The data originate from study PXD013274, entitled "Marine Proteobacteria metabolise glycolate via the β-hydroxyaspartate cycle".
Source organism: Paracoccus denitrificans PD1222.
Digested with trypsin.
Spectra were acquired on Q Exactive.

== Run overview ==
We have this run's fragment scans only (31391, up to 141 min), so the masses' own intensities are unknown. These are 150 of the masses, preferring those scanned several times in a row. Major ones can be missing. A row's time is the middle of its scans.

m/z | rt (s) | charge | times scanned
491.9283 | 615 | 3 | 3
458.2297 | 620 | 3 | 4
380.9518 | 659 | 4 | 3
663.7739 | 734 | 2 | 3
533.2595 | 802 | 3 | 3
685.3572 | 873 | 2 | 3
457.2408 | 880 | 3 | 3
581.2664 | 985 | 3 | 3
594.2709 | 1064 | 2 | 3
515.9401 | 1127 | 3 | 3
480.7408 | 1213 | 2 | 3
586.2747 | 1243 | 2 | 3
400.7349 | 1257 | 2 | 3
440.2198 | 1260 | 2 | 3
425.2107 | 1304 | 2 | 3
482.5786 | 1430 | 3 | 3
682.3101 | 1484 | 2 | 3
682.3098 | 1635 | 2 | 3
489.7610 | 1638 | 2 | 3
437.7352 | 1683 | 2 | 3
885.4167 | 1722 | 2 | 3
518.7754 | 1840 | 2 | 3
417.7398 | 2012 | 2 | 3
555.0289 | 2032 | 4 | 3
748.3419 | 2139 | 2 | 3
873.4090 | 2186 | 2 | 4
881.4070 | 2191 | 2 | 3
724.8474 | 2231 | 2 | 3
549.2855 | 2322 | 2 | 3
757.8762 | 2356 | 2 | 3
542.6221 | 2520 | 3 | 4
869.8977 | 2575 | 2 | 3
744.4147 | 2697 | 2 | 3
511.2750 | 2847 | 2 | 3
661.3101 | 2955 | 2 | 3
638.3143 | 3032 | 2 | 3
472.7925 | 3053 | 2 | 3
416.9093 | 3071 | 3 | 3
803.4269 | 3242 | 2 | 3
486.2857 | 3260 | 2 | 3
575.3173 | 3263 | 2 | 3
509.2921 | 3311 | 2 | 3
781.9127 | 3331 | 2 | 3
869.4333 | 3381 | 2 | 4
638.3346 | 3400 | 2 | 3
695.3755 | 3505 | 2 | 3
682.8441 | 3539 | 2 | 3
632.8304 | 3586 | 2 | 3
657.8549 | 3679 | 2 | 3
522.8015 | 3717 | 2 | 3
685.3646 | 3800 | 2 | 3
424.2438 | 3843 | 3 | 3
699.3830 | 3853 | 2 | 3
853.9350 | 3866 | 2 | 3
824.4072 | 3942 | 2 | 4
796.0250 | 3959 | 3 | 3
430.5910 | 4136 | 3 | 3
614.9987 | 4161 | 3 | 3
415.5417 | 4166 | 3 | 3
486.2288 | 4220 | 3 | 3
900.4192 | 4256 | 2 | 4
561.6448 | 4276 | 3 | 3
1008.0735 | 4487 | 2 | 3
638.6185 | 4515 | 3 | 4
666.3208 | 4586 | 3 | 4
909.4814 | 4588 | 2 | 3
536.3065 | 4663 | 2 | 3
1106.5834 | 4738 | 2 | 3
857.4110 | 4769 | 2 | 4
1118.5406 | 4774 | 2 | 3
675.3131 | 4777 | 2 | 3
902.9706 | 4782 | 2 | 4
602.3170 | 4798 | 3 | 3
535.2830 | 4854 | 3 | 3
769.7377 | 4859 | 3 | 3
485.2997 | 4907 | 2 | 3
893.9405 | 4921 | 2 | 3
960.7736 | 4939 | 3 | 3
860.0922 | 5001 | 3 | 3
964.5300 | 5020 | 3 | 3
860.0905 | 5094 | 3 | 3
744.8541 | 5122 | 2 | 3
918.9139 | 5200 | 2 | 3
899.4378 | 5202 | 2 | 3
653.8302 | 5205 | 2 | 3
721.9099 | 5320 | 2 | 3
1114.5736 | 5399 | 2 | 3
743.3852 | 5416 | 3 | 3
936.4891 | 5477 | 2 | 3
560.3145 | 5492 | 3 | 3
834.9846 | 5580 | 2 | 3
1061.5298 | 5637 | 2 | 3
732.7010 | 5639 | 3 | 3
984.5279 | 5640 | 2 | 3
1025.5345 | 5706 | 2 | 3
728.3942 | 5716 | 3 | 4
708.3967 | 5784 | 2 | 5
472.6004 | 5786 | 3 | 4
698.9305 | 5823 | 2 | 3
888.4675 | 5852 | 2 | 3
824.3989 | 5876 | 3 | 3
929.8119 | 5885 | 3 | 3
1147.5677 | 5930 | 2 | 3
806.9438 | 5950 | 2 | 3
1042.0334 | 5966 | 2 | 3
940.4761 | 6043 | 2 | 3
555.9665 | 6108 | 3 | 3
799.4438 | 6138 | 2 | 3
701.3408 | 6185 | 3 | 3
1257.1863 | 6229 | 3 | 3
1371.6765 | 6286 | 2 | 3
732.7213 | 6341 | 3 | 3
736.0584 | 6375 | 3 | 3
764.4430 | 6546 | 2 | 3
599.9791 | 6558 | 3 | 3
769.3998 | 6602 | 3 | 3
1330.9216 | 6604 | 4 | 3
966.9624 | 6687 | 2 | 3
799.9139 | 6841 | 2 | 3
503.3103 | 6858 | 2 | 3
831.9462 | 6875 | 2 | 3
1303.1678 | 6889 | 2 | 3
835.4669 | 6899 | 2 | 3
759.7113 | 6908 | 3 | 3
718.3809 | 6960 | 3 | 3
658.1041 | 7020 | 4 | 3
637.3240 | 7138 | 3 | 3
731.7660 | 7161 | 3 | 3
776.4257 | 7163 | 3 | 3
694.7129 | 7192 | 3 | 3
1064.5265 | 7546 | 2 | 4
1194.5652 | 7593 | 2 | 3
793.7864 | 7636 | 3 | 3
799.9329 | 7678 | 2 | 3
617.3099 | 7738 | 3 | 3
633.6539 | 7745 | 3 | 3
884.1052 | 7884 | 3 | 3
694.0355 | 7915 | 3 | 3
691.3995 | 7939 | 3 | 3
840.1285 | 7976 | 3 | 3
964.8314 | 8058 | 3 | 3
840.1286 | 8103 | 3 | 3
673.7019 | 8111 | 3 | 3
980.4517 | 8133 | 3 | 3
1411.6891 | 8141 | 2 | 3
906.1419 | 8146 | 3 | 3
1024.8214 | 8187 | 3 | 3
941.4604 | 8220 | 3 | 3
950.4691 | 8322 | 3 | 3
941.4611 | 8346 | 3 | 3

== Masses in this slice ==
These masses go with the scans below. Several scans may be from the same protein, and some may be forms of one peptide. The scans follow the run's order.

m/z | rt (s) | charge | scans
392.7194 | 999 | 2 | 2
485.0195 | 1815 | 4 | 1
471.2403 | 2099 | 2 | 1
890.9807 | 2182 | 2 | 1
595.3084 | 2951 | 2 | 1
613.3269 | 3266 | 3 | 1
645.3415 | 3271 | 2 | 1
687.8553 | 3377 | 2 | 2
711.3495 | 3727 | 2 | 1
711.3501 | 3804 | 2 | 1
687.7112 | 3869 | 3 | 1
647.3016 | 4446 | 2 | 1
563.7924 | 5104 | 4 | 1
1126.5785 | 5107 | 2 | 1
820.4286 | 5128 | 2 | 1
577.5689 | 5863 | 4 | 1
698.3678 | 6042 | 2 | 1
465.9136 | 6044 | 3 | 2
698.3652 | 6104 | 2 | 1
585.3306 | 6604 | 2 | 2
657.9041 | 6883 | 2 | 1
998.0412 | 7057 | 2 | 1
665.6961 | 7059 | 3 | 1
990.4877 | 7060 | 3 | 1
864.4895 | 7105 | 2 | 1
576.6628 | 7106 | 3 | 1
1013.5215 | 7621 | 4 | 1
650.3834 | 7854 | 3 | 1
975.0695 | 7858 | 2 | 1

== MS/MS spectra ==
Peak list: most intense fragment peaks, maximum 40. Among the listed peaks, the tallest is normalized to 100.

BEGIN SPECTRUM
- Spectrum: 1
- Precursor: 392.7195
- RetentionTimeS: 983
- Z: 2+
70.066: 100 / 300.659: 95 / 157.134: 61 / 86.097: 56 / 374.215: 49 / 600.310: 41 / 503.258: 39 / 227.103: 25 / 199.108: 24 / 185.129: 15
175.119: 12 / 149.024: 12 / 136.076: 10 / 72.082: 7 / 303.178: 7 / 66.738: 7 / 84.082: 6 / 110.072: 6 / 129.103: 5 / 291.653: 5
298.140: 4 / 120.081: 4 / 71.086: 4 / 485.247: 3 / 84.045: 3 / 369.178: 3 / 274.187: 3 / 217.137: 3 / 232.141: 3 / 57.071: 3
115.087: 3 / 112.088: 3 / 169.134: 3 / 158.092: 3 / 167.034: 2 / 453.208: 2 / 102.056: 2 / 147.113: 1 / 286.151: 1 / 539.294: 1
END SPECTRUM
Ions assigned: 70.066 -> P immonium; 84.045 -> E-H2O immonium; 86.097 -> L/I immonium; 102.056 -> E immonium; 112.088 -> R-NH3 immonium; 157.134 -> a_2+; 158.092 -> y_1-NH3+; 175.119 -> y_1+; 185.129 -> b_2+; 199.108 -> int PE-CO; 227.103 -> int PE; 232.141 -> y_2+; 286.151 -> y_3-NH3+; 291.653 -> y_6-H2O++; 298.140 -> int PEA; 300.659 -> y_6++; 303.178 -> y_3+; 369.178 -> int PEAA; 374.215 -> y_4+; 485.247 -> y_5-H2O+; 503.258 -> y_5+; 600.310 -> y_6+
Sequence: ALPEAAGR
How sure: 99%
Protein: Orotidine 5'-phosphate decarboxylase (pyrF, A1AY33)

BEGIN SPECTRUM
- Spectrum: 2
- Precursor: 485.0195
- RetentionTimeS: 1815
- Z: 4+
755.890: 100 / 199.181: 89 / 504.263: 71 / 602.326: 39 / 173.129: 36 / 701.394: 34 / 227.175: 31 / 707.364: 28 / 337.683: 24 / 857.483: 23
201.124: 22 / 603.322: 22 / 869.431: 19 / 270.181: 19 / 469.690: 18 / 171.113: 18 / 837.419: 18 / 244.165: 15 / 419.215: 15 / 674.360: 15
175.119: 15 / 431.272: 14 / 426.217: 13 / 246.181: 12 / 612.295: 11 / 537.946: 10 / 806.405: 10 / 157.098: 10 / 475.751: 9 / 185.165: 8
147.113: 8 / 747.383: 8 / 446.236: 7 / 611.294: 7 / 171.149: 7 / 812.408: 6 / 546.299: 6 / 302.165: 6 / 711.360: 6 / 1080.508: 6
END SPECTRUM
Ions assigned: 157.098 -> int GV; 173.129 -> int VT-CO; 175.119 -> y_1+; 199.181 -> a_2+; 201.124 -> int VT; 227.175 -> b_2+; 302.165 -> y_5++; 337.683 -> y_6++; 431.272 -> y_3+; 504.263 -> y_15+++; 537.946 -> y_16+++; 546.299 -> y_4+; 603.322 -> y_5+; 674.360 -> y_6+; 707.364 -> y_14++; 747.383 -> y_15-NH3++; 755.890 -> y_15++
Sequence: LIVTPGVRPAGSDAGDQKR
How sure: 99%
Protein: Orotidine 5'-phosphate decarboxylase (pyrF, A1AY33)
Probable co-eluting peptide: IGVVGVNGAGK [z=2] - 147.113 -> y_1+; 171.113 -> b_2+; 270.181 -> b_3+; 446.236 -> y_5+; 602.326 -> y_7+; 701.394 -> y_8+; 857.483 -> y_10+

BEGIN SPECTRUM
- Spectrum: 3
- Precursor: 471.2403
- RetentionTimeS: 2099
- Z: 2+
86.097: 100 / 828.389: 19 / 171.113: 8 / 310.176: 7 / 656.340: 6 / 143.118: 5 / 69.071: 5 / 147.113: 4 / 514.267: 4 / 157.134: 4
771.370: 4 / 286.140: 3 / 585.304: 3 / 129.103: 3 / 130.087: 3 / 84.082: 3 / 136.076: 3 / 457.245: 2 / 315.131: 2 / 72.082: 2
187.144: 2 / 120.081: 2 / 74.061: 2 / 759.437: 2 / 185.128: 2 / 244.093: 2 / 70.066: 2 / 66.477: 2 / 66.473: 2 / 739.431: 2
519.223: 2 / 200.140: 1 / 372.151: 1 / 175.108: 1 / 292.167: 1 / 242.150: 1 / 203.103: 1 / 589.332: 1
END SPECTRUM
Ions assigned: 84.082 -> K-NH3 immonium; 86.097 -> L/I immonium; 120.081 -> F immonium; 129.103 -> y_1-H2O+; 130.087 -> y_1-NH3+; 136.076 -> Y immonium; 143.118 -> a_2+; 147.113 -> y_1+; 171.113 -> b_2+; 244.093 -> int GDA; 286.140 -> b_3+; 292.167 -> y_2-H2O+; 310.176 -> y_2+; 315.131 -> int GDAA; 457.245 -> y_3+; 514.267 -> y_4+; 585.304 -> y_5+; 656.340 -> y_6+; 771.370 -> y_7+; 828.389 -> y_8+
Sequence: IGDAAGFYK
How sure: 99%
Protein: Orotidine 5'-phosphate decarboxylase (pyrF, A1AY33)

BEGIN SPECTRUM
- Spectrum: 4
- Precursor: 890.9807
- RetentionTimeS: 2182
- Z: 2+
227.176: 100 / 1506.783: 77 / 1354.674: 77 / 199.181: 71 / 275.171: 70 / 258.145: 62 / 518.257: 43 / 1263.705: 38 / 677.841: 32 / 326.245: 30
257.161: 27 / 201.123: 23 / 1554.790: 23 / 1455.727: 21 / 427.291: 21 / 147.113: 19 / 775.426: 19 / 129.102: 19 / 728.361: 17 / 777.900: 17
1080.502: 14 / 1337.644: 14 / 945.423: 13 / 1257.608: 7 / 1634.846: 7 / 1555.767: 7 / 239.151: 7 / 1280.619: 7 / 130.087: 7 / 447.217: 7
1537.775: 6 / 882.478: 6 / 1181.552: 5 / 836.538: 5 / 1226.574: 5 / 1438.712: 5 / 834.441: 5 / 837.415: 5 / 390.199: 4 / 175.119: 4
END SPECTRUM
Against scan 2, this peptide measures about 156.10 Da lighter. Shared peaks include scan 2's b_2+. Shifted by that mass, divided by the ion's charge: that scan's y_3+ to 275.171 (y_2+ here), y_4+ to 390.199 (y_3+ here), y_5+ to 447.217 (y_4+ here), y_6+ to 518.257 (y_5+ here), y_15++ to 677.841 (y_14++ here).
Ions assigned: 129.102 -> y_1-H2O+; 130.087 -> y_1-NH3+; 147.113 -> y_1+; 199.181 -> a_2+; 201.123 -> int VT; 227.176 -> b_2+; 257.161 -> y_2-H2O+; 258.145 -> y_2-NH3+; 275.171 -> y_2+; 326.245 -> b_3+; 390.199 -> y_3+; 427.291 -> b_4+; 447.217 -> y_4+; 518.257 -> y_5+; 677.841 -> y_14++; 728.361 -> y_15++; 777.900 -> y_16++; 834.441 -> y_17++; 836.538 -> b_8+; 882.478 -> precursor-NH3++; 945.423 -> y_10+; 1257.608 -> y_13+; 1263.705 -> b_13+; 1337.644 -> y_14-NH3+; 1354.674 -> y_14+; 1438.712 -> y_15-NH3+; 1455.727 -> y_15+; 1506.783 -> b_16+; 1537.775 -> y_16-NH3+; 1554.790 -> y_16+; 1634.846 -> b_17+
Sequence: LIVTPGVRPAGSDAGDQK
How sure: 99%
Protein: Orotidine 5'-phosphate decarboxylase (pyrF, A1AY33)

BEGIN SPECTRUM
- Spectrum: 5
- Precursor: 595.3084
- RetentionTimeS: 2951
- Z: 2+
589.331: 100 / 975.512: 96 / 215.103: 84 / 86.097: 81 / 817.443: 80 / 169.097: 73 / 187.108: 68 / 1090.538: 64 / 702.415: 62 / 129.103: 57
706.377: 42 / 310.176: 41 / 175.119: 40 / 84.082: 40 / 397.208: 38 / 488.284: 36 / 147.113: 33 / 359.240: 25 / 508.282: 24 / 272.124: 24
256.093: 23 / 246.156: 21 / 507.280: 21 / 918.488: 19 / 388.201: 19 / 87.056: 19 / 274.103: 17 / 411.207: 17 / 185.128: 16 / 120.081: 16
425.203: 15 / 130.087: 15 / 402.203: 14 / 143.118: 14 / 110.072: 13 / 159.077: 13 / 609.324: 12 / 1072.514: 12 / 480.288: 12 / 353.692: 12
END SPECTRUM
Ions assigned: 86.097 -> L/I immonium; 159.077 -> int GT; 175.119 -> y_1+; 185.128 -> int IA; 187.108 -> a_2+; 215.103 -> b_2+; 246.156 -> y_2+; 256.093 -> int DGT-H2O; 272.124 -> b_3+; 274.103 -> int DGT; 359.240 -> y_3+; 488.284 -> y_4+; 589.331 -> y_5+; 702.415 -> y_6+; 817.443 -> y_7+; 918.488 -> y_8+; 975.512 -> y_9+; 1090.538 -> y_10+
Sequence: VDGTDLTEIAR
How sure: 99%
Protein: Extracellular solute-binding protein, family 1 (Pden_4447, A1BAG7)
Probable co-eluting peptide: KVC[Carbamidomethyl]PFSGDNAPAIDYK [z=3] - 147.113 -> y_1+; 310.176 -> y_2+; 388.201 -> b_3+; 425.203 -> y_3+; 609.324 -> y_5+; 706.377 -> y_6+

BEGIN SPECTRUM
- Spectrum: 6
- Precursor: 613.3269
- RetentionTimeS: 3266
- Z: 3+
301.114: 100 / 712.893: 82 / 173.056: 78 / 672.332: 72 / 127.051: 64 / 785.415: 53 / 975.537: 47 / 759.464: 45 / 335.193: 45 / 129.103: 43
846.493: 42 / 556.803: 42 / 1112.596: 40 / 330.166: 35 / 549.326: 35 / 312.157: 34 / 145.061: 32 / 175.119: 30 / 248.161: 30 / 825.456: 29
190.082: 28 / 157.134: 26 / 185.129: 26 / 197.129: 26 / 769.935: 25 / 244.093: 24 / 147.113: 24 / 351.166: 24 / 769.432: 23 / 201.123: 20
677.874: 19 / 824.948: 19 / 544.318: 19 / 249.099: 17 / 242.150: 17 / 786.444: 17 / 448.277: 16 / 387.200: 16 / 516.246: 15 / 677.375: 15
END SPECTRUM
Ions assigned: 129.103 -> y_1-H2O+; 145.061 -> a_2+; 147.113 -> y_1+; 157.134 -> int IA-CO; 173.056 -> b_2+; 185.129 -> int IA; 201.123 -> int LS; 242.150 -> int QI; 244.093 -> int DQ; 248.161 -> y_2+; 301.114 -> b_3+; 335.193 -> y_3+; 448.277 -> y_4+; 549.326 -> y_5+; 556.803 -> y_10++; 677.375 -> y_12++; 677.874 -> y_12++ isotope; 712.893 -> y_13++; 759.464 -> y_7+; 769.432 -> y_14++; 769.935 -> y_14++ isotope; 824.948 -> y_15-NH3++; 825.456 -> y_15-NH3++ isotope; 846.493 -> y_8+; 975.537 -> y_9+; 1112.596 -> y_10+
Sequence: GDQIAIQHESPITLSTK
How sure: 99%
Protein: Propionyl-CoA synthetase (Pden_2225, A1B473)

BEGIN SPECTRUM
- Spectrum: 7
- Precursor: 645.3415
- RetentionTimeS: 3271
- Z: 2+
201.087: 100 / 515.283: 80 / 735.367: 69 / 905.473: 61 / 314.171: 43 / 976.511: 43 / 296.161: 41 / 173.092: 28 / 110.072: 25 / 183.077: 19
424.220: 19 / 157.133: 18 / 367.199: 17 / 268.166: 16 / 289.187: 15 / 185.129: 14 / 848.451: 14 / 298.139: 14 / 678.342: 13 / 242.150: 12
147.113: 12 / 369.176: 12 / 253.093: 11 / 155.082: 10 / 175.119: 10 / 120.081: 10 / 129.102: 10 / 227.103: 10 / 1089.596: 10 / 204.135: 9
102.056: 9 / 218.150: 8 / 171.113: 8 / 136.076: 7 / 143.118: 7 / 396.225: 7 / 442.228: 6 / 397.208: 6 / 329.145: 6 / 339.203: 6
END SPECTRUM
Ions assigned: 102.056 -> a_1+; 129.102 -> y_1-H2O+; 136.076 -> Y immonium; 143.118 -> int GL-CO; 147.113 -> y_1+; 157.133 -> int AL-CO; 171.113 -> int GL; 173.092 -> a_2+; 183.077 -> b_2-H2O+; 185.129 -> int AL; 201.087 -> b_2+; 218.150 -> y_2+; 227.103 -> int PE; 242.150 -> int LAG; 289.187 -> y_3+; 296.161 -> b_3-H2O+; 298.139 -> int PEA; 314.171 -> b_3+; 367.199 -> b_4-H2O+; 369.176 -> int PEAA; 424.220 -> b_5-H2O+; 442.228 -> b_5+; 515.283 -> y_5+; 678.342 -> y_6+; 735.367 -> y_7+; 848.451 -> y_8+; 905.473 -> y_9+; 976.511 -> y_10+; 1089.596 -> y_11+
Sequence: EALAGLGYPEAAK
How sure: 99%
Protein: Propionyl-CoA synthetase (Pden_2225, A1B473)

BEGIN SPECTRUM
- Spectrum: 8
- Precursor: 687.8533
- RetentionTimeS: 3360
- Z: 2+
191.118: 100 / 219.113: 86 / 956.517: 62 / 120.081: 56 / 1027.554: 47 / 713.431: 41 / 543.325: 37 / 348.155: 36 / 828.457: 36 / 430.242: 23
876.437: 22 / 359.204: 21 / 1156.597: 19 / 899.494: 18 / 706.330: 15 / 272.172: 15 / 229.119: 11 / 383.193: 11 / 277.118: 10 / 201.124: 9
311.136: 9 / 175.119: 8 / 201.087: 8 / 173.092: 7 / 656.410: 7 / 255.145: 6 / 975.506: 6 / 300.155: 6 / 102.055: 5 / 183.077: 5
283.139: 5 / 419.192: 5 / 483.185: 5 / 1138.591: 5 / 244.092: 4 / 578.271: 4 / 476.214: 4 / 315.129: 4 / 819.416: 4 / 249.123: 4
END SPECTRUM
Ions assigned: 102.055 -> E immonium; 120.081 -> F immonium; 173.092 -> int EA-CO; 175.119 -> y_1+; 183.077 -> int EA-H2O; 191.118 -> a_2+; 201.087 -> int EA; 219.113 -> b_2+; 244.092 -> int GAD; 249.123 -> int FE-CO; 255.145 -> y_2-NH3+; 272.172 -> y_2+; 277.118 -> int FE; 315.129 -> int AGAD; 348.155 -> b_3+; 359.204 -> y_3+; 419.192 -> b_4+; 430.242 -> y_4+; 476.214 -> b_5+; 543.325 -> y_5+; 656.410 -> y_6+; 713.431 -> y_7+; 828.457 -> y_8+; 899.494 -> y_9+; 956.517 -> y_10+; 1027.554 -> y_11+; 1138.591 -> y_12-H2O+; 1156.597 -> y_12+
Sequence: AFEAGADGIIASPR
How sure: 99%
Protein: Orotidine 5'-phosphate decarboxylase (pyrF, A1AY33)
Probable co-eluting peptide: DLATVGIGAGQMSR [z=2] - 229.119 -> b_2+; 300.155 -> b_3+; 578.271 -> y_5+; 706.330 -> y_7+; 819.416 -> y_8+; 876.437 -> y_9+; 975.506 -> y_10+

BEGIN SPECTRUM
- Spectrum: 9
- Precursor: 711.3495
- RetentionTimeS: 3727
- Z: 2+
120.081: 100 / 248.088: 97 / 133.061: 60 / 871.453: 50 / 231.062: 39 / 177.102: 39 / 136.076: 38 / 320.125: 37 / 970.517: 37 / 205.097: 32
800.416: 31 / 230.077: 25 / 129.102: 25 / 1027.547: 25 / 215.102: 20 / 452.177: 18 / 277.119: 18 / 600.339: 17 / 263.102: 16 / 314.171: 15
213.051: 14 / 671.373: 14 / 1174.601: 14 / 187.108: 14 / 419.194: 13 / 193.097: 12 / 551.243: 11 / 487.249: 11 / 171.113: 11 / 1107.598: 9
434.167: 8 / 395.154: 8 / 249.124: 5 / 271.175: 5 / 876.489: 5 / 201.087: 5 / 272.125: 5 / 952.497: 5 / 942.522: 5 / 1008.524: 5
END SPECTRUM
Ions assigned: 120.081 -> F immonium; 133.061 -> y_1+; 171.113 -> int AV; 177.102 -> int GF-CO; 201.087 -> int AE; 205.097 -> int GF; 230.077 -> y_2-H2O+; 231.062 -> y_2-NH3+; 248.088 -> y_2+; 263.102 -> int FD; 271.175 -> b_3+; 272.125 -> int AEA; 314.171 -> int ELA; 320.125 -> int GFD; 395.154 -> y_3+; 419.194 -> int VGFD; 434.167 -> y_4-H2O+; 452.177 -> y_4+; 487.249 -> b_5+; 551.243 -> y_5+; 600.339 -> b_6+; 671.373 -> b_7+; 800.416 -> b_8+; 871.453 -> b_9+; 942.522 -> a_10+; 952.497 -> b_10-H2O+; 970.517 -> b_10+; 1027.547 -> b_11+; 1174.601 -> b_12+
Sequence: KAASELAEAVGFDN
How sure: 99%
Protein: Extracellular solute-binding protein, family 1 (Pden_4447, A1BAG7)

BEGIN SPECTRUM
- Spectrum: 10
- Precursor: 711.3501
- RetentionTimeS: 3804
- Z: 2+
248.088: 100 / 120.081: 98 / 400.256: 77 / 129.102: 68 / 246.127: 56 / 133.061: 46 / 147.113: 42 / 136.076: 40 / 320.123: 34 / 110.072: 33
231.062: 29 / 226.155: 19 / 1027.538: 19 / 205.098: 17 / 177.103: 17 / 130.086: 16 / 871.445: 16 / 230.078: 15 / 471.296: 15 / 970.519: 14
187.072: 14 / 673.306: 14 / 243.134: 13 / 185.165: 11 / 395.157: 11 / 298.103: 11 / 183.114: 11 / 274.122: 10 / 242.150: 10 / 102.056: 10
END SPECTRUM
The same precursor as scan 9. Recurring here: scan 9's b_9+, b_10+, b_11+, y_1+, y_2+ and y_3+.
Ions assigned: 102.056 -> E immonium; 120.081 -> F immonium; 133.061 -> y_1+; 177.103 -> int GF-CO; 183.114 -> b_2-NH3+; 205.098 -> int GF; 230.078 -> y_2-H2O+; 231.062 -> y_2-NH3+; 243.134 -> int EL; 248.088 -> y_2+; 320.123 -> int GFD; 395.157 -> y_3+; 871.445 -> b_9+; 970.519 -> b_10+; 1027.538 -> b_11+
Sequence: KAASELAEAVGFDN
How sure: 90%
Protein: Extracellular solute-binding protein, family 1 (Pden_4447, A1BAG7)

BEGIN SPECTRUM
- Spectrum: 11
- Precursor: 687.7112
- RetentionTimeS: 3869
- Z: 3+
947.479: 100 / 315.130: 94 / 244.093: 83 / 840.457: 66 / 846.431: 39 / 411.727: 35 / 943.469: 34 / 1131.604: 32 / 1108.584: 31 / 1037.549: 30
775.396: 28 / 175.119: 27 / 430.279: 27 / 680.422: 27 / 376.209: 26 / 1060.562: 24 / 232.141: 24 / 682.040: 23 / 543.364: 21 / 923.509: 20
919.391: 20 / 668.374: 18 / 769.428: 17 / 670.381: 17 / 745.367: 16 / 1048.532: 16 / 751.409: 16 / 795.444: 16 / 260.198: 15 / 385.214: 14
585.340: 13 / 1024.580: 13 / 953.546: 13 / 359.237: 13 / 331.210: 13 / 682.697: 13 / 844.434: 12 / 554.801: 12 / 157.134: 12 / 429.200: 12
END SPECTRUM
Ions assigned: 175.119 -> y_1+; 232.141 -> y_2+; 244.093 -> int GAD; 331.210 -> y_3+; 376.209 -> b_7-H2O++; 385.214 -> b_7++; 411.727 -> b_8-H2O++; 430.279 -> y_4+; 543.364 -> y_5+; 554.801 -> y_11++; 668.374 -> b_6+; 680.422 -> y_6+; 682.040 -> precursor-NH3+++; 751.409 -> b_7-H2O+; 769.428 -> b_7+; 795.444 -> y_7+; 840.457 -> b_8+; 923.509 -> y_9+; 953.546 -> b_9+; 1024.580 -> b_10+; 1037.549 -> y_10+; 1108.584 -> y_11+
Sequence: RIETPATAIANGADHIVVGR
How sure: 99%
Protein: Orotidine 5'-phosphate decarboxylase (pyrF, A1AY33)

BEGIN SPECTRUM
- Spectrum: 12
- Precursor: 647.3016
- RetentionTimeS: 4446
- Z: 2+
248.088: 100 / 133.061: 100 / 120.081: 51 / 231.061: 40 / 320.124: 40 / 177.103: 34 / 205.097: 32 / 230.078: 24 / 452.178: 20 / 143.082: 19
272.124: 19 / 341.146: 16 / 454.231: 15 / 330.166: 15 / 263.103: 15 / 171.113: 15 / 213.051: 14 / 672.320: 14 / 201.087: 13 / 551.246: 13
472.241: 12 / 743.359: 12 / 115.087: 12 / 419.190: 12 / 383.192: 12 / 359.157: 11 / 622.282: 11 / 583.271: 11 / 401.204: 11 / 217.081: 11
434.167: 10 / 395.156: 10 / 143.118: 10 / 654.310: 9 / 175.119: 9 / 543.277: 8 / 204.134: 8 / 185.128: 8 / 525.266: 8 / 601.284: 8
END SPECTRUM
Against scan 9, this peptide measures about 128.10 Da lighter. Shared peaks include scan 9's y_1+, y_2+, y_3+, y_4+ and y_5+. Shifted by that mass: that scan's b_3+ to 143.082 (b_2+ here), b_5+ to 359.157 (b_4+ here), b_6+ to 472.241 (b_5+ here), b_7+ to 543.277 (b_6+ here), b_8+ to 672.320 (b_7+ here).
Ions assigned: 115.087 -> a_2+; 120.081 -> F immonium; 133.061 -> y_1+; 143.082 -> b_2+; 143.118 -> int AV-CO; 171.113 -> int AV; 177.103 -> int GF-CO; 185.128 -> int LA; 201.087 -> int AE; 205.097 -> int GF; 217.081 -> int SE; 230.078 -> y_2-H2O+; 231.061 -> y_2-NH3+; 248.088 -> y_2+; 263.103 -> int FD; 272.124 -> int AEA; 320.124 -> int GFD; 330.166 -> int SEL; 341.146 -> b_4-H2O+; 359.157 -> b_4+; 395.156 -> y_3+; 401.204 -> int ASEL; 419.190 -> int VGFD; 434.167 -> y_4-H2O+; 452.178 -> y_4+; 454.231 -> b_5-H2O+; 472.241 -> b_5+; 525.266 -> b_6-H2O+; 543.277 -> b_6+; 551.246 -> y_5+; 622.282 -> y_6+; 654.310 -> b_7-H2O+; 672.320 -> b_7+; 743.359 -> b_8+
Sequence: AASELAEAVGFDN
How sure: 98%
Protein: Extracellular solute-binding protein, family 1 (Pden_4447, A1BAG7)

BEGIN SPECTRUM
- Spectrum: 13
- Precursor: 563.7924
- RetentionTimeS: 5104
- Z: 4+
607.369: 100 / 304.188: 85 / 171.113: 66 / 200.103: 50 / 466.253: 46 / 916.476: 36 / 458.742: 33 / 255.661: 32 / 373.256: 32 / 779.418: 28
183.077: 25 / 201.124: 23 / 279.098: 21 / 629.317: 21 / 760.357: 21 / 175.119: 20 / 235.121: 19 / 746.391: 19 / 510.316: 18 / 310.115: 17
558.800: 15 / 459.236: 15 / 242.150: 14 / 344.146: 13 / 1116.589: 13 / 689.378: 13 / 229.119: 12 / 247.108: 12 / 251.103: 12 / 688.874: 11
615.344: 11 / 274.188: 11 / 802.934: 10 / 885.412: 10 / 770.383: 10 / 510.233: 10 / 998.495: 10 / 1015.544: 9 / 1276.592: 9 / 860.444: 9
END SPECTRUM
Ions assigned: 171.113 -> b_2+; 175.119 -> y_1+; 200.103 -> int AQ; 201.124 -> int TV; 229.119 -> int DL; 235.121 -> int PH; 242.150 -> b_3+; 251.103 -> int YD-CO; 255.661 -> y_4++; 274.188 -> y_2+; 279.098 -> int YD; 304.188 -> y_5++; 310.115 -> int HGD; 344.146 -> int DLD; 373.256 -> y_3+; 458.742 -> y_8++; 510.316 -> y_4+; 558.800 -> y_10++; 607.369 -> y_5+; 615.344 -> y_11++; 688.874 -> y_12++; 689.378 -> y_12++ isotope; 746.391 -> y_13++; 779.418 -> y_7+; 802.934 -> y_14++; 860.444 -> y_15++; 916.476 -> y_8+; 1015.544 -> y_9+; 1116.589 -> y_10+
Sequence: GIAQYDLDFLTVHGDPHVVR
How sure: 99%
Protein: Orotidine 5'-phosphate decarboxylase (pyrF, A1AY33)

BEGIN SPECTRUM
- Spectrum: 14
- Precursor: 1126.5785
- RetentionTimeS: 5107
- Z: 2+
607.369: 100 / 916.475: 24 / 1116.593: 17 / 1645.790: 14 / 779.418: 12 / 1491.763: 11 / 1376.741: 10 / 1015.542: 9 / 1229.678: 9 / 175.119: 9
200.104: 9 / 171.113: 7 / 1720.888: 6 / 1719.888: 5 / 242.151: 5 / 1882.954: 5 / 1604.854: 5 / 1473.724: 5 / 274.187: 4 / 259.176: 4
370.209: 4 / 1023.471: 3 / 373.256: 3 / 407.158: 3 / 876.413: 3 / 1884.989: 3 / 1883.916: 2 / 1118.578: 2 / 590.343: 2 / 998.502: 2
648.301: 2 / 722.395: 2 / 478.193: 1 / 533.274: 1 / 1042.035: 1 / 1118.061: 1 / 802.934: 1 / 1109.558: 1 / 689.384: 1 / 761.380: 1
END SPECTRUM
The same neutral mass as scan 13, at another charge and at about the same time. Shared peaks include that scan's y_2+, y_3+, y_5+, y_7+, y_8+, y_9+, y_10+ and y_14++.
Ions assigned: 171.113 -> b_2+; 175.119 -> y_1+; 200.104 -> int AQ; 242.151 -> b_3+; 274.187 -> y_2+; 370.209 -> b_4+; 373.256 -> y_3+; 407.158 -> int QYD; 478.193 -> int AQYD; 533.274 -> b_5+; 590.343 -> y_5-NH3+; 607.369 -> y_5+; 648.301 -> b_6+; 722.395 -> y_6+; 761.380 -> b_7+; 779.418 -> y_7+; 802.934 -> y_14++; 876.413 -> b_8+; 916.475 -> y_8+; 1015.542 -> y_9+; 1023.471 -> b_9+; 1116.593 -> y_10+; 1118.061 -> precursor-NH3++; 1229.678 -> y_11+; 1376.741 -> y_12+; 1473.724 -> b_13+; 1491.763 -> y_13+; 1604.854 -> y_14+; 1645.790 -> b_15+; 1719.888 -> y_15+; 1720.888 -> y_15+ isotope; 1882.954 -> y_16+
Sequence: GIAQYDLDFLTVHGDPHVVR
How sure: 99%
Protein: Orotidine 5'-phosphate decarboxylase (pyrF, A1AY33)

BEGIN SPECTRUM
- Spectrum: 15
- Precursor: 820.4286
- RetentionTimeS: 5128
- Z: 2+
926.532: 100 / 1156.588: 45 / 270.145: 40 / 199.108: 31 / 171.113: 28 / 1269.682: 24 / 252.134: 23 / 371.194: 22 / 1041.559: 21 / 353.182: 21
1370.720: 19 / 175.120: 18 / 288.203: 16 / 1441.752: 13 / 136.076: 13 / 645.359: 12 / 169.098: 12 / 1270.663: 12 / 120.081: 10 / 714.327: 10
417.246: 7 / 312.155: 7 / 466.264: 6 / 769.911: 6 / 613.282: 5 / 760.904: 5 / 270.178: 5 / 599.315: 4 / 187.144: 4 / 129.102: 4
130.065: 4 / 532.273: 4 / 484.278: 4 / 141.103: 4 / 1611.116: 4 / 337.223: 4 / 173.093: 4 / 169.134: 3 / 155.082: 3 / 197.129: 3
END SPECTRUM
Ions assigned: 141.103 -> int PA-CO; 155.082 -> int AT-H2O; 169.098 -> int PA; 171.113 -> a_2+; 173.093 -> int AT; 175.120 -> y_1+; 199.108 -> b_2+; 252.134 -> b_3-H2O+; 270.145 -> b_3+; 288.203 -> y_2+; 353.182 -> b_4-H2O+; 371.194 -> b_4+; 417.246 -> y_3+; 466.264 -> b_5-H2O+; 484.278 -> b_5+; 532.273 -> y_4+; 613.282 -> int PATIDD; 645.359 -> y_5+; 714.327 -> b_7+; 760.904 -> y_14-H2O++; 769.911 -> y_14++; 926.532 -> y_8+; 1041.559 -> y_9+; 1156.588 -> y_10+; 1269.682 -> y_11+; 1370.720 -> y_12+; 1441.752 -> y_13+
Sequence: TPATIDDPAILDEIR
How sure: 99%
Protein: Propionyl-CoA synthetase (Pden_2225, A1B473)

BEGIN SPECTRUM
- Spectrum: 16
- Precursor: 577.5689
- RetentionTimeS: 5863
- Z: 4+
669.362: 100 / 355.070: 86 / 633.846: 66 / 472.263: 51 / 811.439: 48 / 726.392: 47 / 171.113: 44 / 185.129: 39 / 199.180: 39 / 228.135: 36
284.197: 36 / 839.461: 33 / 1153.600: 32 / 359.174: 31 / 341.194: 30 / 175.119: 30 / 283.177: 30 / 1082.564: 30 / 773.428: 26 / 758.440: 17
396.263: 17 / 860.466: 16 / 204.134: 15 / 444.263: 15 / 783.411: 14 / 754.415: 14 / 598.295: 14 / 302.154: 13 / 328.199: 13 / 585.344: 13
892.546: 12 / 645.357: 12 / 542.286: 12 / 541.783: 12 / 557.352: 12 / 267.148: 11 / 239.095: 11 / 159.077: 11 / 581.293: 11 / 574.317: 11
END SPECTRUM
Ions assigned: 159.077 -> int TG; 171.113 -> b_2+; 185.129 -> int LA; 204.134 -> y_2+; 228.135 -> int GLG; 284.197 -> b_3+; 302.154 -> int LGM; 341.194 -> y_3+; 359.174 -> int GLGM; 444.263 -> a_5+; 472.263 -> b_5+; 541.783 -> y_9++; 542.286 -> y_9++ isotope; 557.352 -> a_6+; 585.344 -> b_6+; 598.295 -> y_5+; 633.846 -> y_11++; 669.362 -> y_12++; 726.392 -> y_6+; 754.415 -> y_14++; 811.439 -> y_16++; 1082.564 -> y_9+; 1153.600 -> y_10+
Sequence: IGLGMLTGGGLALANELKQEHGK
How sure: 99%
Protein: Orotidine 5'-phosphate decarboxylase (pyrF, A1AY33)

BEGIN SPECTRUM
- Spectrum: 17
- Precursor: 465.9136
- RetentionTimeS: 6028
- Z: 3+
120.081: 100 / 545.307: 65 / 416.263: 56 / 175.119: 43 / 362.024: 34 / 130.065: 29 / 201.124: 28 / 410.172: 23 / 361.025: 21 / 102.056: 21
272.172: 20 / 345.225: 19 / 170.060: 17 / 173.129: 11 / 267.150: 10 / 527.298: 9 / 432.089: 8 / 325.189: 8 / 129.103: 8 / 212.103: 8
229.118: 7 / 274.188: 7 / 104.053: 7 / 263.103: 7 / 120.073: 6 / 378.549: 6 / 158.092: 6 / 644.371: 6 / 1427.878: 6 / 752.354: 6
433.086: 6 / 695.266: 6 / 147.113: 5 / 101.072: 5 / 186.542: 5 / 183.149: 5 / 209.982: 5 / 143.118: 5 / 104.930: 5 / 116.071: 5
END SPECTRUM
Ions assigned: 102.056 -> E immonium; 120.081 -> F immonium; 158.092 -> y_1-NH3+; 173.129 -> int TV-CO; 175.119 -> y_1+; 201.124 -> int TV; 229.118 -> int DI; 263.103 -> int FD; 267.150 -> a_2+; 274.188 -> y_2+; 345.225 -> y_3+; 410.172 -> b_3+; 416.263 -> y_4+; 527.298 -> y_5-H2O+; 545.307 -> y_5+; 644.371 -> y_6+
Sequence: FFDIGATVEAAVR
How sure: 99%
Protein: Orotidine 5'-phosphate decarboxylase (pyrF, A1AY33)

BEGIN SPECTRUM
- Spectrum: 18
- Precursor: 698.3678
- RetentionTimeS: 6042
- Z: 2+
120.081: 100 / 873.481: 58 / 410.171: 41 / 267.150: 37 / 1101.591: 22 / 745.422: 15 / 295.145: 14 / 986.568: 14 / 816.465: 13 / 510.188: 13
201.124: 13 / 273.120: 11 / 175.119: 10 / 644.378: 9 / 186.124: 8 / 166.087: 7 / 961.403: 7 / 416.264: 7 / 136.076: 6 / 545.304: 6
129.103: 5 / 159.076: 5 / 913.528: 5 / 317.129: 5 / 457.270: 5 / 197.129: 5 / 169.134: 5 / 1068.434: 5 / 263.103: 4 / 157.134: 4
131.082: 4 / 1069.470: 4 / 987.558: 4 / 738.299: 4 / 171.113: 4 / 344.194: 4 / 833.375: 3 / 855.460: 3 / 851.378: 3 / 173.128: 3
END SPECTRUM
The same neutral mass as scan 17, in a different charge state and at about the same time. Recurring here: scan 17's b_3+, y_1+, y_4+, y_5+ and y_6+.
Ions assigned: 120.081 -> F immonium; 171.113 -> int IG; 173.128 -> int TV-CO; 175.119 -> y_1+; 201.124 -> int TV; 263.103 -> int FD; 267.150 -> a_2+; 295.145 -> b_2+; 410.171 -> b_3+; 416.264 -> y_4+; 545.304 -> y_5+; 644.378 -> y_6+; 745.422 -> y_7+; 816.465 -> y_8+; 855.460 -> y_9-H2O+; 873.481 -> y_9+; 986.568 -> y_10+; 1101.591 -> y_11+
Sequence: FFDIGATVEAAVR
How sure: 99%
Protein: Orotidine 5'-phosphate decarboxylase (pyrF, A1AY33)

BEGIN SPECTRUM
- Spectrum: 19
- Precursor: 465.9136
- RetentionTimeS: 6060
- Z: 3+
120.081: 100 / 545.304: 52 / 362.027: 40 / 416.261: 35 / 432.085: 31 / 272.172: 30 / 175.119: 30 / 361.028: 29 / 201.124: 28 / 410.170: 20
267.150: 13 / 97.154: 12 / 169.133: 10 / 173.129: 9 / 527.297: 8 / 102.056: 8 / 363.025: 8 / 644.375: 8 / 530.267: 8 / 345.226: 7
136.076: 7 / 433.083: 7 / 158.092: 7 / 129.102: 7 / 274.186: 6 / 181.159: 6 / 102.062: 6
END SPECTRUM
Same precursor as scan 17. Shared peaks include that scan's b_3+, y_1+, y_2+, y_3+, y_4+, y_5+ and y_6+.
Ions assigned: 102.056 -> E immonium; 120.081 -> F immonium; 158.092 -> y_1-NH3+; 173.129 -> int TV-CO; 175.119 -> y_1+; 201.124 -> int TV; 267.150 -> a_2+; 274.186 -> y_2+; 345.226 -> y_3+; 410.170 -> b_3+; 416.261 -> y_4+; 527.297 -> y_5-H2O+; 545.304 -> y_5+; 644.375 -> y_6+
Sequence: FFDIGATVEAAVR
How sure: 99%
Protein: Orotidine 5'-phosphate decarboxylase (pyrF, A1AY33)

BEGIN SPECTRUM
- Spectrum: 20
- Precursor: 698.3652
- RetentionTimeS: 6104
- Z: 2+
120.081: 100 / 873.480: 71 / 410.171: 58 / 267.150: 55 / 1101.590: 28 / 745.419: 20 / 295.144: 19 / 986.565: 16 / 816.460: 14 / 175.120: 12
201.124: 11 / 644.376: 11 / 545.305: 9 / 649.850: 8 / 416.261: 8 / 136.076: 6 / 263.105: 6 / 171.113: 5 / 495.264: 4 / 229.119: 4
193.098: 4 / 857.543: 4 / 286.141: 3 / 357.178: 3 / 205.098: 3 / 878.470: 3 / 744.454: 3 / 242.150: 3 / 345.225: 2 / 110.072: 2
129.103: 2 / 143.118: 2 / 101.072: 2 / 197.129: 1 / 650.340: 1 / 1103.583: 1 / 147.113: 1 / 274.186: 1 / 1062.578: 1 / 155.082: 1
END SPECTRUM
Same neutral mass as scan 17, in a different charge state. Shared peaks include scan 17's b_3+, y_1+, y_2+, y_3+, y_4+, y_5+ and y_6+.
Ions assigned: 120.081 -> F immonium; 143.118 -> int IG-CO; 171.113 -> int IG; 175.120 -> y_1+; 201.124 -> int TV; 229.119 -> int DI; 242.150 -> int IGA; 263.105 -> int FD; 267.150 -> a_2+; 274.186 -> y_2+; 286.141 -> int DIG; 295.144 -> b_2+; 345.225 -> y_3+; 357.178 -> int DIGA; 410.171 -> b_3+; 416.261 -> y_4+; 545.305 -> y_5+; 644.376 -> y_6+; 745.419 -> y_7+; 816.460 -> y_8+; 873.480 -> y_9+; 986.565 -> y_10+; 1101.590 -> y_11+
Sequence: FFDIGATVEAAVR
How sure: 99%
Protein: Orotidine 5'-phosphate decarboxylase (pyrF, A1AY33)

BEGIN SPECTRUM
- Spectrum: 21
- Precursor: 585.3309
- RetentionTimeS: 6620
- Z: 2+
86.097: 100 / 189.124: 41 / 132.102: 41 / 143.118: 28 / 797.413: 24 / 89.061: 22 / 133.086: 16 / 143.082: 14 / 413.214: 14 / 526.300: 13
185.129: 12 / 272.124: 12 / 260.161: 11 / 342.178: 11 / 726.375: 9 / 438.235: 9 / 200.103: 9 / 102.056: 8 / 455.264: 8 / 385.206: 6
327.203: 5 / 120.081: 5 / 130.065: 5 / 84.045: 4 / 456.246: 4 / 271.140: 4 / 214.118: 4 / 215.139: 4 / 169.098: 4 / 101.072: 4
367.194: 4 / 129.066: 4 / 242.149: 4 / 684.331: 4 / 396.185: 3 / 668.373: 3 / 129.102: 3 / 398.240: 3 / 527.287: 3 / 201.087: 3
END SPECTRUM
Ions assigned: 84.045 -> E-H2O immonium; 86.097 -> L/I immonium; 101.072 -> Q immonium; 102.056 -> E immonium; 129.066 -> int AG; 132.102 -> y_1+; 143.082 -> b_2+; 185.129 -> int AI; 189.124 -> y_2+; 200.103 -> int AQ; 201.087 -> int AE; 214.118 -> b_3+; 242.149 -> y_3-H2O+; 260.161 -> y_3+; 271.140 -> int AAQ; 272.124 -> int AAE; 327.203 -> int AIAA; 342.178 -> b_4+; 385.206 -> int IAAE; 396.185 -> b_5-NH3+; 413.214 -> b_5+; 526.300 -> b_6+; 668.373 -> b_8+; 797.413 -> b_9+
Sequence: AAAQAIAAELAGL
How sure: 99%
Protein: Orotidine 5'-phosphate decarboxylase (pyrF, A1AY33)

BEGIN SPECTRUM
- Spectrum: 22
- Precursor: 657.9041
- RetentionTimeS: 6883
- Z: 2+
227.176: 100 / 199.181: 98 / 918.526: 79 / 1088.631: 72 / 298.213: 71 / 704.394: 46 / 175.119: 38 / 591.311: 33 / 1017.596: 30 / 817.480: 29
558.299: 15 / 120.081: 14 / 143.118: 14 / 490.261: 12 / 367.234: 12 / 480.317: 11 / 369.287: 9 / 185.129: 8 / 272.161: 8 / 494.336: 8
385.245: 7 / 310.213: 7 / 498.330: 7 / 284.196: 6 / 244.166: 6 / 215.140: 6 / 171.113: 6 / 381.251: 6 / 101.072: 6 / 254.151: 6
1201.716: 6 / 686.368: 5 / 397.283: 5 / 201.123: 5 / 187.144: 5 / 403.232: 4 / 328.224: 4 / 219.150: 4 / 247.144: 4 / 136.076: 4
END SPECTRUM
Ions assigned: 143.118 -> int AV-CO; 171.113 -> int AV; 175.119 -> y_1+; 185.129 -> int LA; 187.144 -> int TI-CO; 199.181 -> a_2+; 201.123 -> int VT; 215.140 -> int TI; 227.176 -> b_2+; 254.151 -> int AVT-H2O; 272.161 -> int AVT; 284.196 -> int LAV; 298.213 -> b_3+; 310.213 -> int TIL-H2O; 328.224 -> int TIL; 369.287 -> a_4+; 385.245 -> int LAVT; 397.283 -> b_4+; 403.232 -> y_3+; 480.317 -> b_5-H2O+; 490.261 -> y_4+; 498.330 -> b_5+; 591.311 -> y_5+; 704.394 -> y_6+; 817.480 -> y_7+; 918.526 -> y_8+; 1017.596 -> y_9+; 1088.631 -> y_10+; 1201.716 -> y_11+
Sequence: ILAVTILTSLDR
How sure: 99%
Protein: Orotidine 5'-phosphate decarboxylase (pyrF, A1AY33)

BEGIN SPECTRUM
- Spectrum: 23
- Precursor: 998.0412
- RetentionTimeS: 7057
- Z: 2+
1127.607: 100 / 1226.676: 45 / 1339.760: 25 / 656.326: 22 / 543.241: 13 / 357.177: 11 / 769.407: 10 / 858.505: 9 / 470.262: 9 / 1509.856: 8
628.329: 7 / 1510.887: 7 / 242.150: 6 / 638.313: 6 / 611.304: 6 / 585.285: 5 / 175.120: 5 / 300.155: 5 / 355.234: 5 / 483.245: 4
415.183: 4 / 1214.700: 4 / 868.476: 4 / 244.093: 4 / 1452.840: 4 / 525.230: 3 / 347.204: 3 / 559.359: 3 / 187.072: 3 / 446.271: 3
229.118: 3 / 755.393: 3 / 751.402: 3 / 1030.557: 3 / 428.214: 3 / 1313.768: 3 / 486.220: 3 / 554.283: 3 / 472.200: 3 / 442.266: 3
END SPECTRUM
Ions assigned: 175.120 -> y_1+; 187.072 -> b_2+; 229.118 -> int DL; 242.150 -> int AGL; 244.093 -> int DAG; 300.155 -> b_3+; 347.204 -> y_3+; 355.234 -> int AGLI; 357.177 -> int LDAG; 415.183 -> b_4+; 446.271 -> y_4+; 486.220 -> b_5+; 525.230 -> b_6-H2O+; 543.241 -> b_6+; 559.359 -> y_5+; 628.329 -> a_7+; 638.313 -> b_7-H2O+; 656.326 -> b_7+; 751.402 -> b_8-H2O+; 769.407 -> b_8+; 858.505 -> y_8+; 868.476 -> b_9+; 1030.557 -> y_10+; 1127.607 -> y_11+; 1226.676 -> y_12+; 1339.760 -> y_13+; 1452.840 -> y_14+; 1509.856 -> y_15+
Sequence: ADLDAGLIVPGDVAEIVATR
How sure: 99%
Protein: Orotidine 5'-phosphate decarboxylase (pyrF, A1AY33)

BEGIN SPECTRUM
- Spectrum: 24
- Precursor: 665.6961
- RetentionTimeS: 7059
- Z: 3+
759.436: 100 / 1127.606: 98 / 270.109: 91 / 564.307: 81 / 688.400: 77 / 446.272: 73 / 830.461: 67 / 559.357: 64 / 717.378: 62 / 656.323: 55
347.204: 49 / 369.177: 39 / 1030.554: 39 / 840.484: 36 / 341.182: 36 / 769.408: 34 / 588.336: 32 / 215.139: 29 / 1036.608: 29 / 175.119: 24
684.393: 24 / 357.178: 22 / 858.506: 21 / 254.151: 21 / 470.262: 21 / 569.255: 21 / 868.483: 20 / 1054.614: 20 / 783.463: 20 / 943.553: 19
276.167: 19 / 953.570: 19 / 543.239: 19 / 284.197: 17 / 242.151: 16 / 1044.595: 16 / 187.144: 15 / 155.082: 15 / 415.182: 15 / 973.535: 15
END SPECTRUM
Same neutral mass as scan 23, at another charge and at about the same time. Recurring here: scan 23's b_9+, y_1+, y_3+, y_4+, y_5+, y_8+, y_10+ and y_11+.
Ions assigned: 155.082 -> int PG; 175.119 -> y_1+; 242.151 -> int AGL; 254.151 -> int VPG; 270.109 -> int PGD; 276.167 -> y_2+; 284.197 -> int GLI; 347.204 -> y_3+; 357.178 -> int LDAG; 369.177 -> int VPGD; 415.182 -> b_4+; 446.272 -> y_4+; 543.239 -> b_6+; 559.357 -> y_5+; 564.307 -> y_11++; 569.255 -> int PGDVAE; 656.323 -> b_7+; 688.400 -> y_6+; 759.436 -> y_7+; 769.408 -> b_8+; 858.506 -> y_8+; 868.483 -> b_9+; 973.535 -> y_9+; 1030.554 -> y_10+; 1127.606 -> y_11+
Sequence: ADLDAGLIVPGDVAEIVATR
How sure: 99%
Protein: Orotidine 5'-phosphate decarboxylase (pyrF, A1AY33)
Probable co-eluting peptide: KLAEEIVGLTLLEAQELK [z=3] - 588.336 -> y_5+; 684.393 -> b_6+; 717.378 -> y_6+; 783.463 -> b_7+; 830.461 -> y_7+; 840.484 -> b_8+; 943.553 -> y_8+; 953.570 -> b_9+; 1044.595 -> y_9+; 1054.614 -> b_10+

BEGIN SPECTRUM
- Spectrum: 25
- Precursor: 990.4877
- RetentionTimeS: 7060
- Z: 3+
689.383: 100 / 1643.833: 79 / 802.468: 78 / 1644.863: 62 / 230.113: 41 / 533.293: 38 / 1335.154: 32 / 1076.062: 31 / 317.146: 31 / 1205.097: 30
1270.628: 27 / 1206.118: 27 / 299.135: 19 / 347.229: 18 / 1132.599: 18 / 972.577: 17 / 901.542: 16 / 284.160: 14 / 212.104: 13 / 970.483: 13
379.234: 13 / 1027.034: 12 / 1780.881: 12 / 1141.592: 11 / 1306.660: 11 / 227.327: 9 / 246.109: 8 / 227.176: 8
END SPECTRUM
Ions assigned: 212.104 -> int TGA-H2O; 230.113 -> int TGA; 246.109 -> int STG; 284.160 -> b_3-H2O+; 317.146 -> int STGA; 347.229 -> y_3+; 533.293 -> y_5+; 689.383 -> y_7+; 802.468 -> y_8+; 901.542 -> y_9+; 972.577 -> y_10+; 1076.062 -> y_21++; 1132.599 -> y_11+; 1205.097 -> y_23++; 1270.628 -> y_24++; 1643.833 -> y_16+; 1780.881 -> y_17+
Sequence: LSTGAMEEVLASHPDVAEC[Carbamidomethyl]AVIGVADSLK
How sure: 90%
Protein: Propionyl-CoA synthetase (Pden_2225, A1B473)

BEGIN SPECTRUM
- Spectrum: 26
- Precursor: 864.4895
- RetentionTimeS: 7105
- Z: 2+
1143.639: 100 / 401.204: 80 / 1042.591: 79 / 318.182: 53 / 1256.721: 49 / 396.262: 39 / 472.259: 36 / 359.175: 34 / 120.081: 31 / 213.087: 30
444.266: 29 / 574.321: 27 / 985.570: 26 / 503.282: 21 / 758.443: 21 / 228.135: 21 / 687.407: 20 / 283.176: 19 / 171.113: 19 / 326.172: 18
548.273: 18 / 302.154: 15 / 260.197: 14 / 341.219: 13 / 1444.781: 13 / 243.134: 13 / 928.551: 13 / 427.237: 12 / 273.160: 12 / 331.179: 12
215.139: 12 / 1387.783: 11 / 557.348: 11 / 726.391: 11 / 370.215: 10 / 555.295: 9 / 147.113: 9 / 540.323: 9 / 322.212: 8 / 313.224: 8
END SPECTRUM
Relative to scan 16, this peptide measures about 579.28 Da lighter. The peaks in common include that scan's b_2+ and b_5+. Moved by the same mass: that scan's y_6+ to 147.113 (y_1+ here), y_9+ to 503.282 (y_4+ here), y_10+ to 574.321 (y_5+ here).
Ions assigned: 147.113 -> y_1+; 171.113 -> b_2+; 215.139 -> int LT; 228.135 -> int GLG; 243.134 -> int EL; 260.197 -> y_2+; 302.154 -> int LGM; 313.224 -> a_4+; 341.219 -> b_4+; 359.175 -> int GLGM; 444.266 -> a_5+; 472.259 -> b_5+; 503.282 -> y_4+; 574.321 -> y_5+; 687.407 -> y_6+; 758.443 -> y_7+; 928.551 -> y_9+; 985.570 -> y_10+; 1042.591 -> y_11+; 1143.639 -> y_12+; 1256.721 -> y_13+; 1444.781 -> y_15+
Sequence: IGLGMLTGGGLALANELK
How sure: 99%
Protein: Orotidine 5'-phosphate decarboxylase (pyrF, A1AY33)

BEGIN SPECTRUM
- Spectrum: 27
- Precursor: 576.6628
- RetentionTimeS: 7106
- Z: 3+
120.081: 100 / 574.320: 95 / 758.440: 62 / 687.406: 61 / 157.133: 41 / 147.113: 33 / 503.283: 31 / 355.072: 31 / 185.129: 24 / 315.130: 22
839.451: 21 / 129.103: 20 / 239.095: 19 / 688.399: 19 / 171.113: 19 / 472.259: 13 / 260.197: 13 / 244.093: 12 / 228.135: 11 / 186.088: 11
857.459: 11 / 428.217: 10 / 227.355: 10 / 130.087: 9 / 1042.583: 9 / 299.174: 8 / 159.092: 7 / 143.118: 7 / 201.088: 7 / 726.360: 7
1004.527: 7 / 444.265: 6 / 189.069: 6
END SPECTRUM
The same neutral mass as scan 26, at another charge and at about the same time. Shared peaks include scan 26's b_5+, y_1+, y_2+, y_4+, y_5+, y_6+, y_7+ and y_11+.
Ions assigned: 129.103 -> y_1-H2O+; 130.087 -> y_1-NH3+; 143.118 -> a_2+; 147.113 -> y_1+; 157.133 -> int LA-CO; 171.113 -> b_2+; 185.129 -> int LA; 186.088 -> int AN; 189.069 -> int GM; 228.135 -> int GLG; 244.093 -> int NE; 260.197 -> y_2+; 299.174 -> int LAN; 315.130 -> int ANE; 428.217 -> int LANE; 444.265 -> a_5+; 472.259 -> b_5+; 503.283 -> y_4+; 574.320 -> y_5+; 687.406 -> y_6+; 758.440 -> y_7+; 839.451 -> b_10-H2O+; 857.459 -> b_10+; 1042.583 -> y_11+
Sequence: IGLGMLTGGGLALANELK
How sure: 99%
Protein: Orotidine 5'-phosphate decarboxylase (pyrF, A1AY33)

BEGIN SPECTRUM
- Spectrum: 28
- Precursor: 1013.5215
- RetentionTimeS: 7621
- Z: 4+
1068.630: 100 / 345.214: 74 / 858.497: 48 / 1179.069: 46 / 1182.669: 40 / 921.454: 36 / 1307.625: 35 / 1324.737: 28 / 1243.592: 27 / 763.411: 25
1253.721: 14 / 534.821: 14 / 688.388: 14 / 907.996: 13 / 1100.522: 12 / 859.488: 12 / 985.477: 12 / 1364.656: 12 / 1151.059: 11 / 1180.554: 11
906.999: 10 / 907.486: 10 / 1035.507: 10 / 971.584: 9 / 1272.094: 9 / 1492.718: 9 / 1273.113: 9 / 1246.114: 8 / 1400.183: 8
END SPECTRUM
Ions assigned: 345.214 -> y_3+; 534.821 -> y_10++; 688.388 -> y_6+; 858.497 -> y_8+; 921.454 -> b_8+; 971.584 -> y_9+; 1035.507 -> b_17++; 1068.630 -> y_10+; 1179.069 -> b_20++; 1182.669 -> y_11+; 1253.721 -> y_12+; 1272.094 -> b_21++; 1307.625 -> b_22++; 1324.737 -> y_13+
Sequence: WAQEHLGVPVVDHWWQTETGWAIAANPIGIETLPTK
How sure: 90%
Protein: Propionyl-CoA synthetase (Pden_2225, A1B473)

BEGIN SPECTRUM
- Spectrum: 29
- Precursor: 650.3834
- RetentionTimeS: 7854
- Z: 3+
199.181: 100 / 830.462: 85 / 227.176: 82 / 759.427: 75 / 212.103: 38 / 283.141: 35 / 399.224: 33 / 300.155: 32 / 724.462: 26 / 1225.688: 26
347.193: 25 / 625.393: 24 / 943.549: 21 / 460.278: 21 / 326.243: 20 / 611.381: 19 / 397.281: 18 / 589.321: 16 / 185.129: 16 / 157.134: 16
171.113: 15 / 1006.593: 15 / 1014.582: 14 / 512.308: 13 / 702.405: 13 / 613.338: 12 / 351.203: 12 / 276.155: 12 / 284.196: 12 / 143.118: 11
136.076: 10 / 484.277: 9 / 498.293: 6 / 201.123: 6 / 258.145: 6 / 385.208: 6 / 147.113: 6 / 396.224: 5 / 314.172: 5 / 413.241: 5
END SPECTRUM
Ions assigned: 143.118 -> int VA-CO; 147.113 -> y_1+; 157.134 -> int AL-CO; 171.113 -> int VA; 185.129 -> int AL; 199.181 -> a_2+; 212.103 -> int PN; 227.176 -> b_2+; 258.145 -> y_2-H2O+; 276.155 -> y_2+; 283.141 -> int PNA; 284.196 -> int IVA; 300.155 -> int ALD; 314.172 -> int ELA; 326.243 -> b_3+; 347.193 -> y_3+; 396.224 -> int PNAL; 397.281 -> b_4+; 399.224 -> int VALD; 413.241 -> int GLEL; 460.278 -> y_4+; 589.321 -> y_5+; 613.338 -> y_12++; 625.393 -> b_6+; 702.405 -> y_6+; 724.462 -> b_7+; 759.427 -> y_7+; 830.462 -> y_8+; 943.549 -> y_9+; 1006.593 -> b_10+; 1014.582 -> y_10+; 1225.688 -> y_12+
Sequence: LIVALDVPNALAGLELAEK
How sure: 99%
Protein: Orotidine 5'-phosphate decarboxylase (pyrF, A1AY33)

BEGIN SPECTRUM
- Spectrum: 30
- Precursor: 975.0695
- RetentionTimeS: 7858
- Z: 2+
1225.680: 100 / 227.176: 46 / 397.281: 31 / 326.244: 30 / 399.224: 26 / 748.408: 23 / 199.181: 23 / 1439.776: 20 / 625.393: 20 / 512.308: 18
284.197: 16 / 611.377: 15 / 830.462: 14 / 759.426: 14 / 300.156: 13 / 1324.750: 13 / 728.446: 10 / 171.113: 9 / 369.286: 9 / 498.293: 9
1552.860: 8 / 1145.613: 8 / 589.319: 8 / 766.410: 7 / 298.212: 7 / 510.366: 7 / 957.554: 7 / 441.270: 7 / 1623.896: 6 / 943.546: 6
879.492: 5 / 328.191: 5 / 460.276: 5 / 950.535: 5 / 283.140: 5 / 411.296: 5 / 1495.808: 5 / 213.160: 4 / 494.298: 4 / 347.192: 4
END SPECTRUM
Same neutral mass as scan 29, at another charge and at about the same time. Recurring here: scan 29's b_6+, y_3+, y_4+, y_5+, y_7+, y_8+, y_9+ and y_12+.
Ions assigned: 171.113 -> int VA; 199.181 -> a_2+; 213.160 -> int IV; 227.176 -> b_2+; 283.140 -> int PNA; 284.197 -> int IVA; 300.156 -> int ALD; 326.244 -> b_3+; 347.192 -> y_3+; 369.286 -> a_4+; 397.281 -> b_4+; 399.224 -> int VALD; 460.276 -> y_4+; 510.366 -> b_5+; 589.319 -> y_5+; 625.393 -> b_6+; 759.426 -> y_7+; 830.462 -> y_8+; 943.546 -> y_9+; 1225.680 -> y_12+; 1324.750 -> y_13+; 1439.776 -> y_14+; 1552.860 -> y_15+; 1623.896 -> y_16+
Sequence: LIVALDVPNALAGLELAEK
How sure: 99%
Protein: Orotidine 5'-phosphate decarboxylase (pyrF, A1AY33)

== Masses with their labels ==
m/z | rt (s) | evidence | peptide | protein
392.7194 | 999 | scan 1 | ALPEAAGR | pyrF
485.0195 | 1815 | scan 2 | LIVTPGVRPAGSDAGDQKR | pyrF
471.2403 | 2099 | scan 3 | IGDAAGFYK | pyrF
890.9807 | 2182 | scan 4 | LIVTPGVRPAGSDAGDQK | pyrF
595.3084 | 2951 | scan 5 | VDGTDLTEIAR | Extracellular solute-binding protein, family 1 (A1BAG7)
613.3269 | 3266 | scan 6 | GDQIAIQHESPITLSTK | Propionyl-CoA synthetase (A1B473)
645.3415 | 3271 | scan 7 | EALAGLGYPEAAK | Propionyl-CoA synthetase (A1B473)
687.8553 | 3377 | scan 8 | AFEAGADGIIASPR | pyrF
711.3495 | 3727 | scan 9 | KAASELAEAVGFDN | Extracellular solute-binding protein, family 1 (A1BAG7)
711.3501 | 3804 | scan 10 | KAASELAEAVGFDN | Extracellular solute-binding protein, family 1 (A1BAG7)
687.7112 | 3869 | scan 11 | RIETPATAIANGADHIVVGR | pyrF
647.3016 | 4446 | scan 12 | AASELAEAVGFDN | Extracellular solute-binding protein, family 1 (A1BAG7)
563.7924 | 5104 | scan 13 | GIAQYDLDFLTVHGDPHVVR | pyrF
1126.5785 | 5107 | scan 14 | GIAQYDLDFLTVHGDPHVVR | pyrF
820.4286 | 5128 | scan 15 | TPATIDDPAILDEIR | Propionyl-CoA synthetase (A1B473)
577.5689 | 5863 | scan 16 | IGLGMLTGGGLALANELKQEHGK | pyrF
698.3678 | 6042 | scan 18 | FFDIGATVEAAVR | pyrF
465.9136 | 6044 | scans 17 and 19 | FFDIGATVEAAVR | pyrF
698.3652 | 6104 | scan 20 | FFDIGATVEAAVR | pyrF
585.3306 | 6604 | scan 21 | AAAQAIAAELAGL | pyrF
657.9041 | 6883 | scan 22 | ILAVTILTSLDR | pyrF
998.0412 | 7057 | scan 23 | ADLDAGLIVPGDVAEIVATR | pyrF
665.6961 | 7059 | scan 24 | ADLDAGLIVPGDVAEIVATR | pyrF
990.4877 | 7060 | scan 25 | LSTGAMEEVLASHPDVAEC[Carbamidomethyl]AVIGVADSLK | Propionyl-CoA synthetase (A1B473)
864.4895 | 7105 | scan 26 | IGLGMLTGGGLALANELK | pyrF
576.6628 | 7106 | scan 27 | IGLGMLTGGGLALANELK | pyrF
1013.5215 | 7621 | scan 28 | WAQEHLGVPVVDHWWQTETGWAIAANPIGIETLPTK | Propionyl-CoA synthetase (A1B473)
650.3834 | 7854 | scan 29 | LIVALDVPNALAGLELAEK | pyrF
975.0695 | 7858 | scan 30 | LIVALDVPNALAGLELAEK | pyrF

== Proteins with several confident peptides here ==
- Scans 1, 2, 3, 4, 8, 11, 13, 14, 16, 17, 18, 19, 20, 21, 22, 23, 24, 26, 27, 29 and 30: 14 peptides of Orotidine 5'-phosphate decarboxylase (pyrF, A1AY33). These scans cover residues 9-59, 67-99, 112-143, 147-160, 167-212 and 222-234 of its 234 residues.
- Scans 5, 9, 10 and 12: 3 peptides of Extracellular solute-binding protein, family 1 (Pden_4447, A1BAG7). These scans cover residues 311-321 and 324-337 of its 337 residues.
- Scans 6, 7, 15, 25 and 28: 5 peptides of Propionyl-CoA synthetase (Pden_2225, A1B473). These scans cover residues 67-83, 375-410, 505-533 and 605-632 of its 634 residues.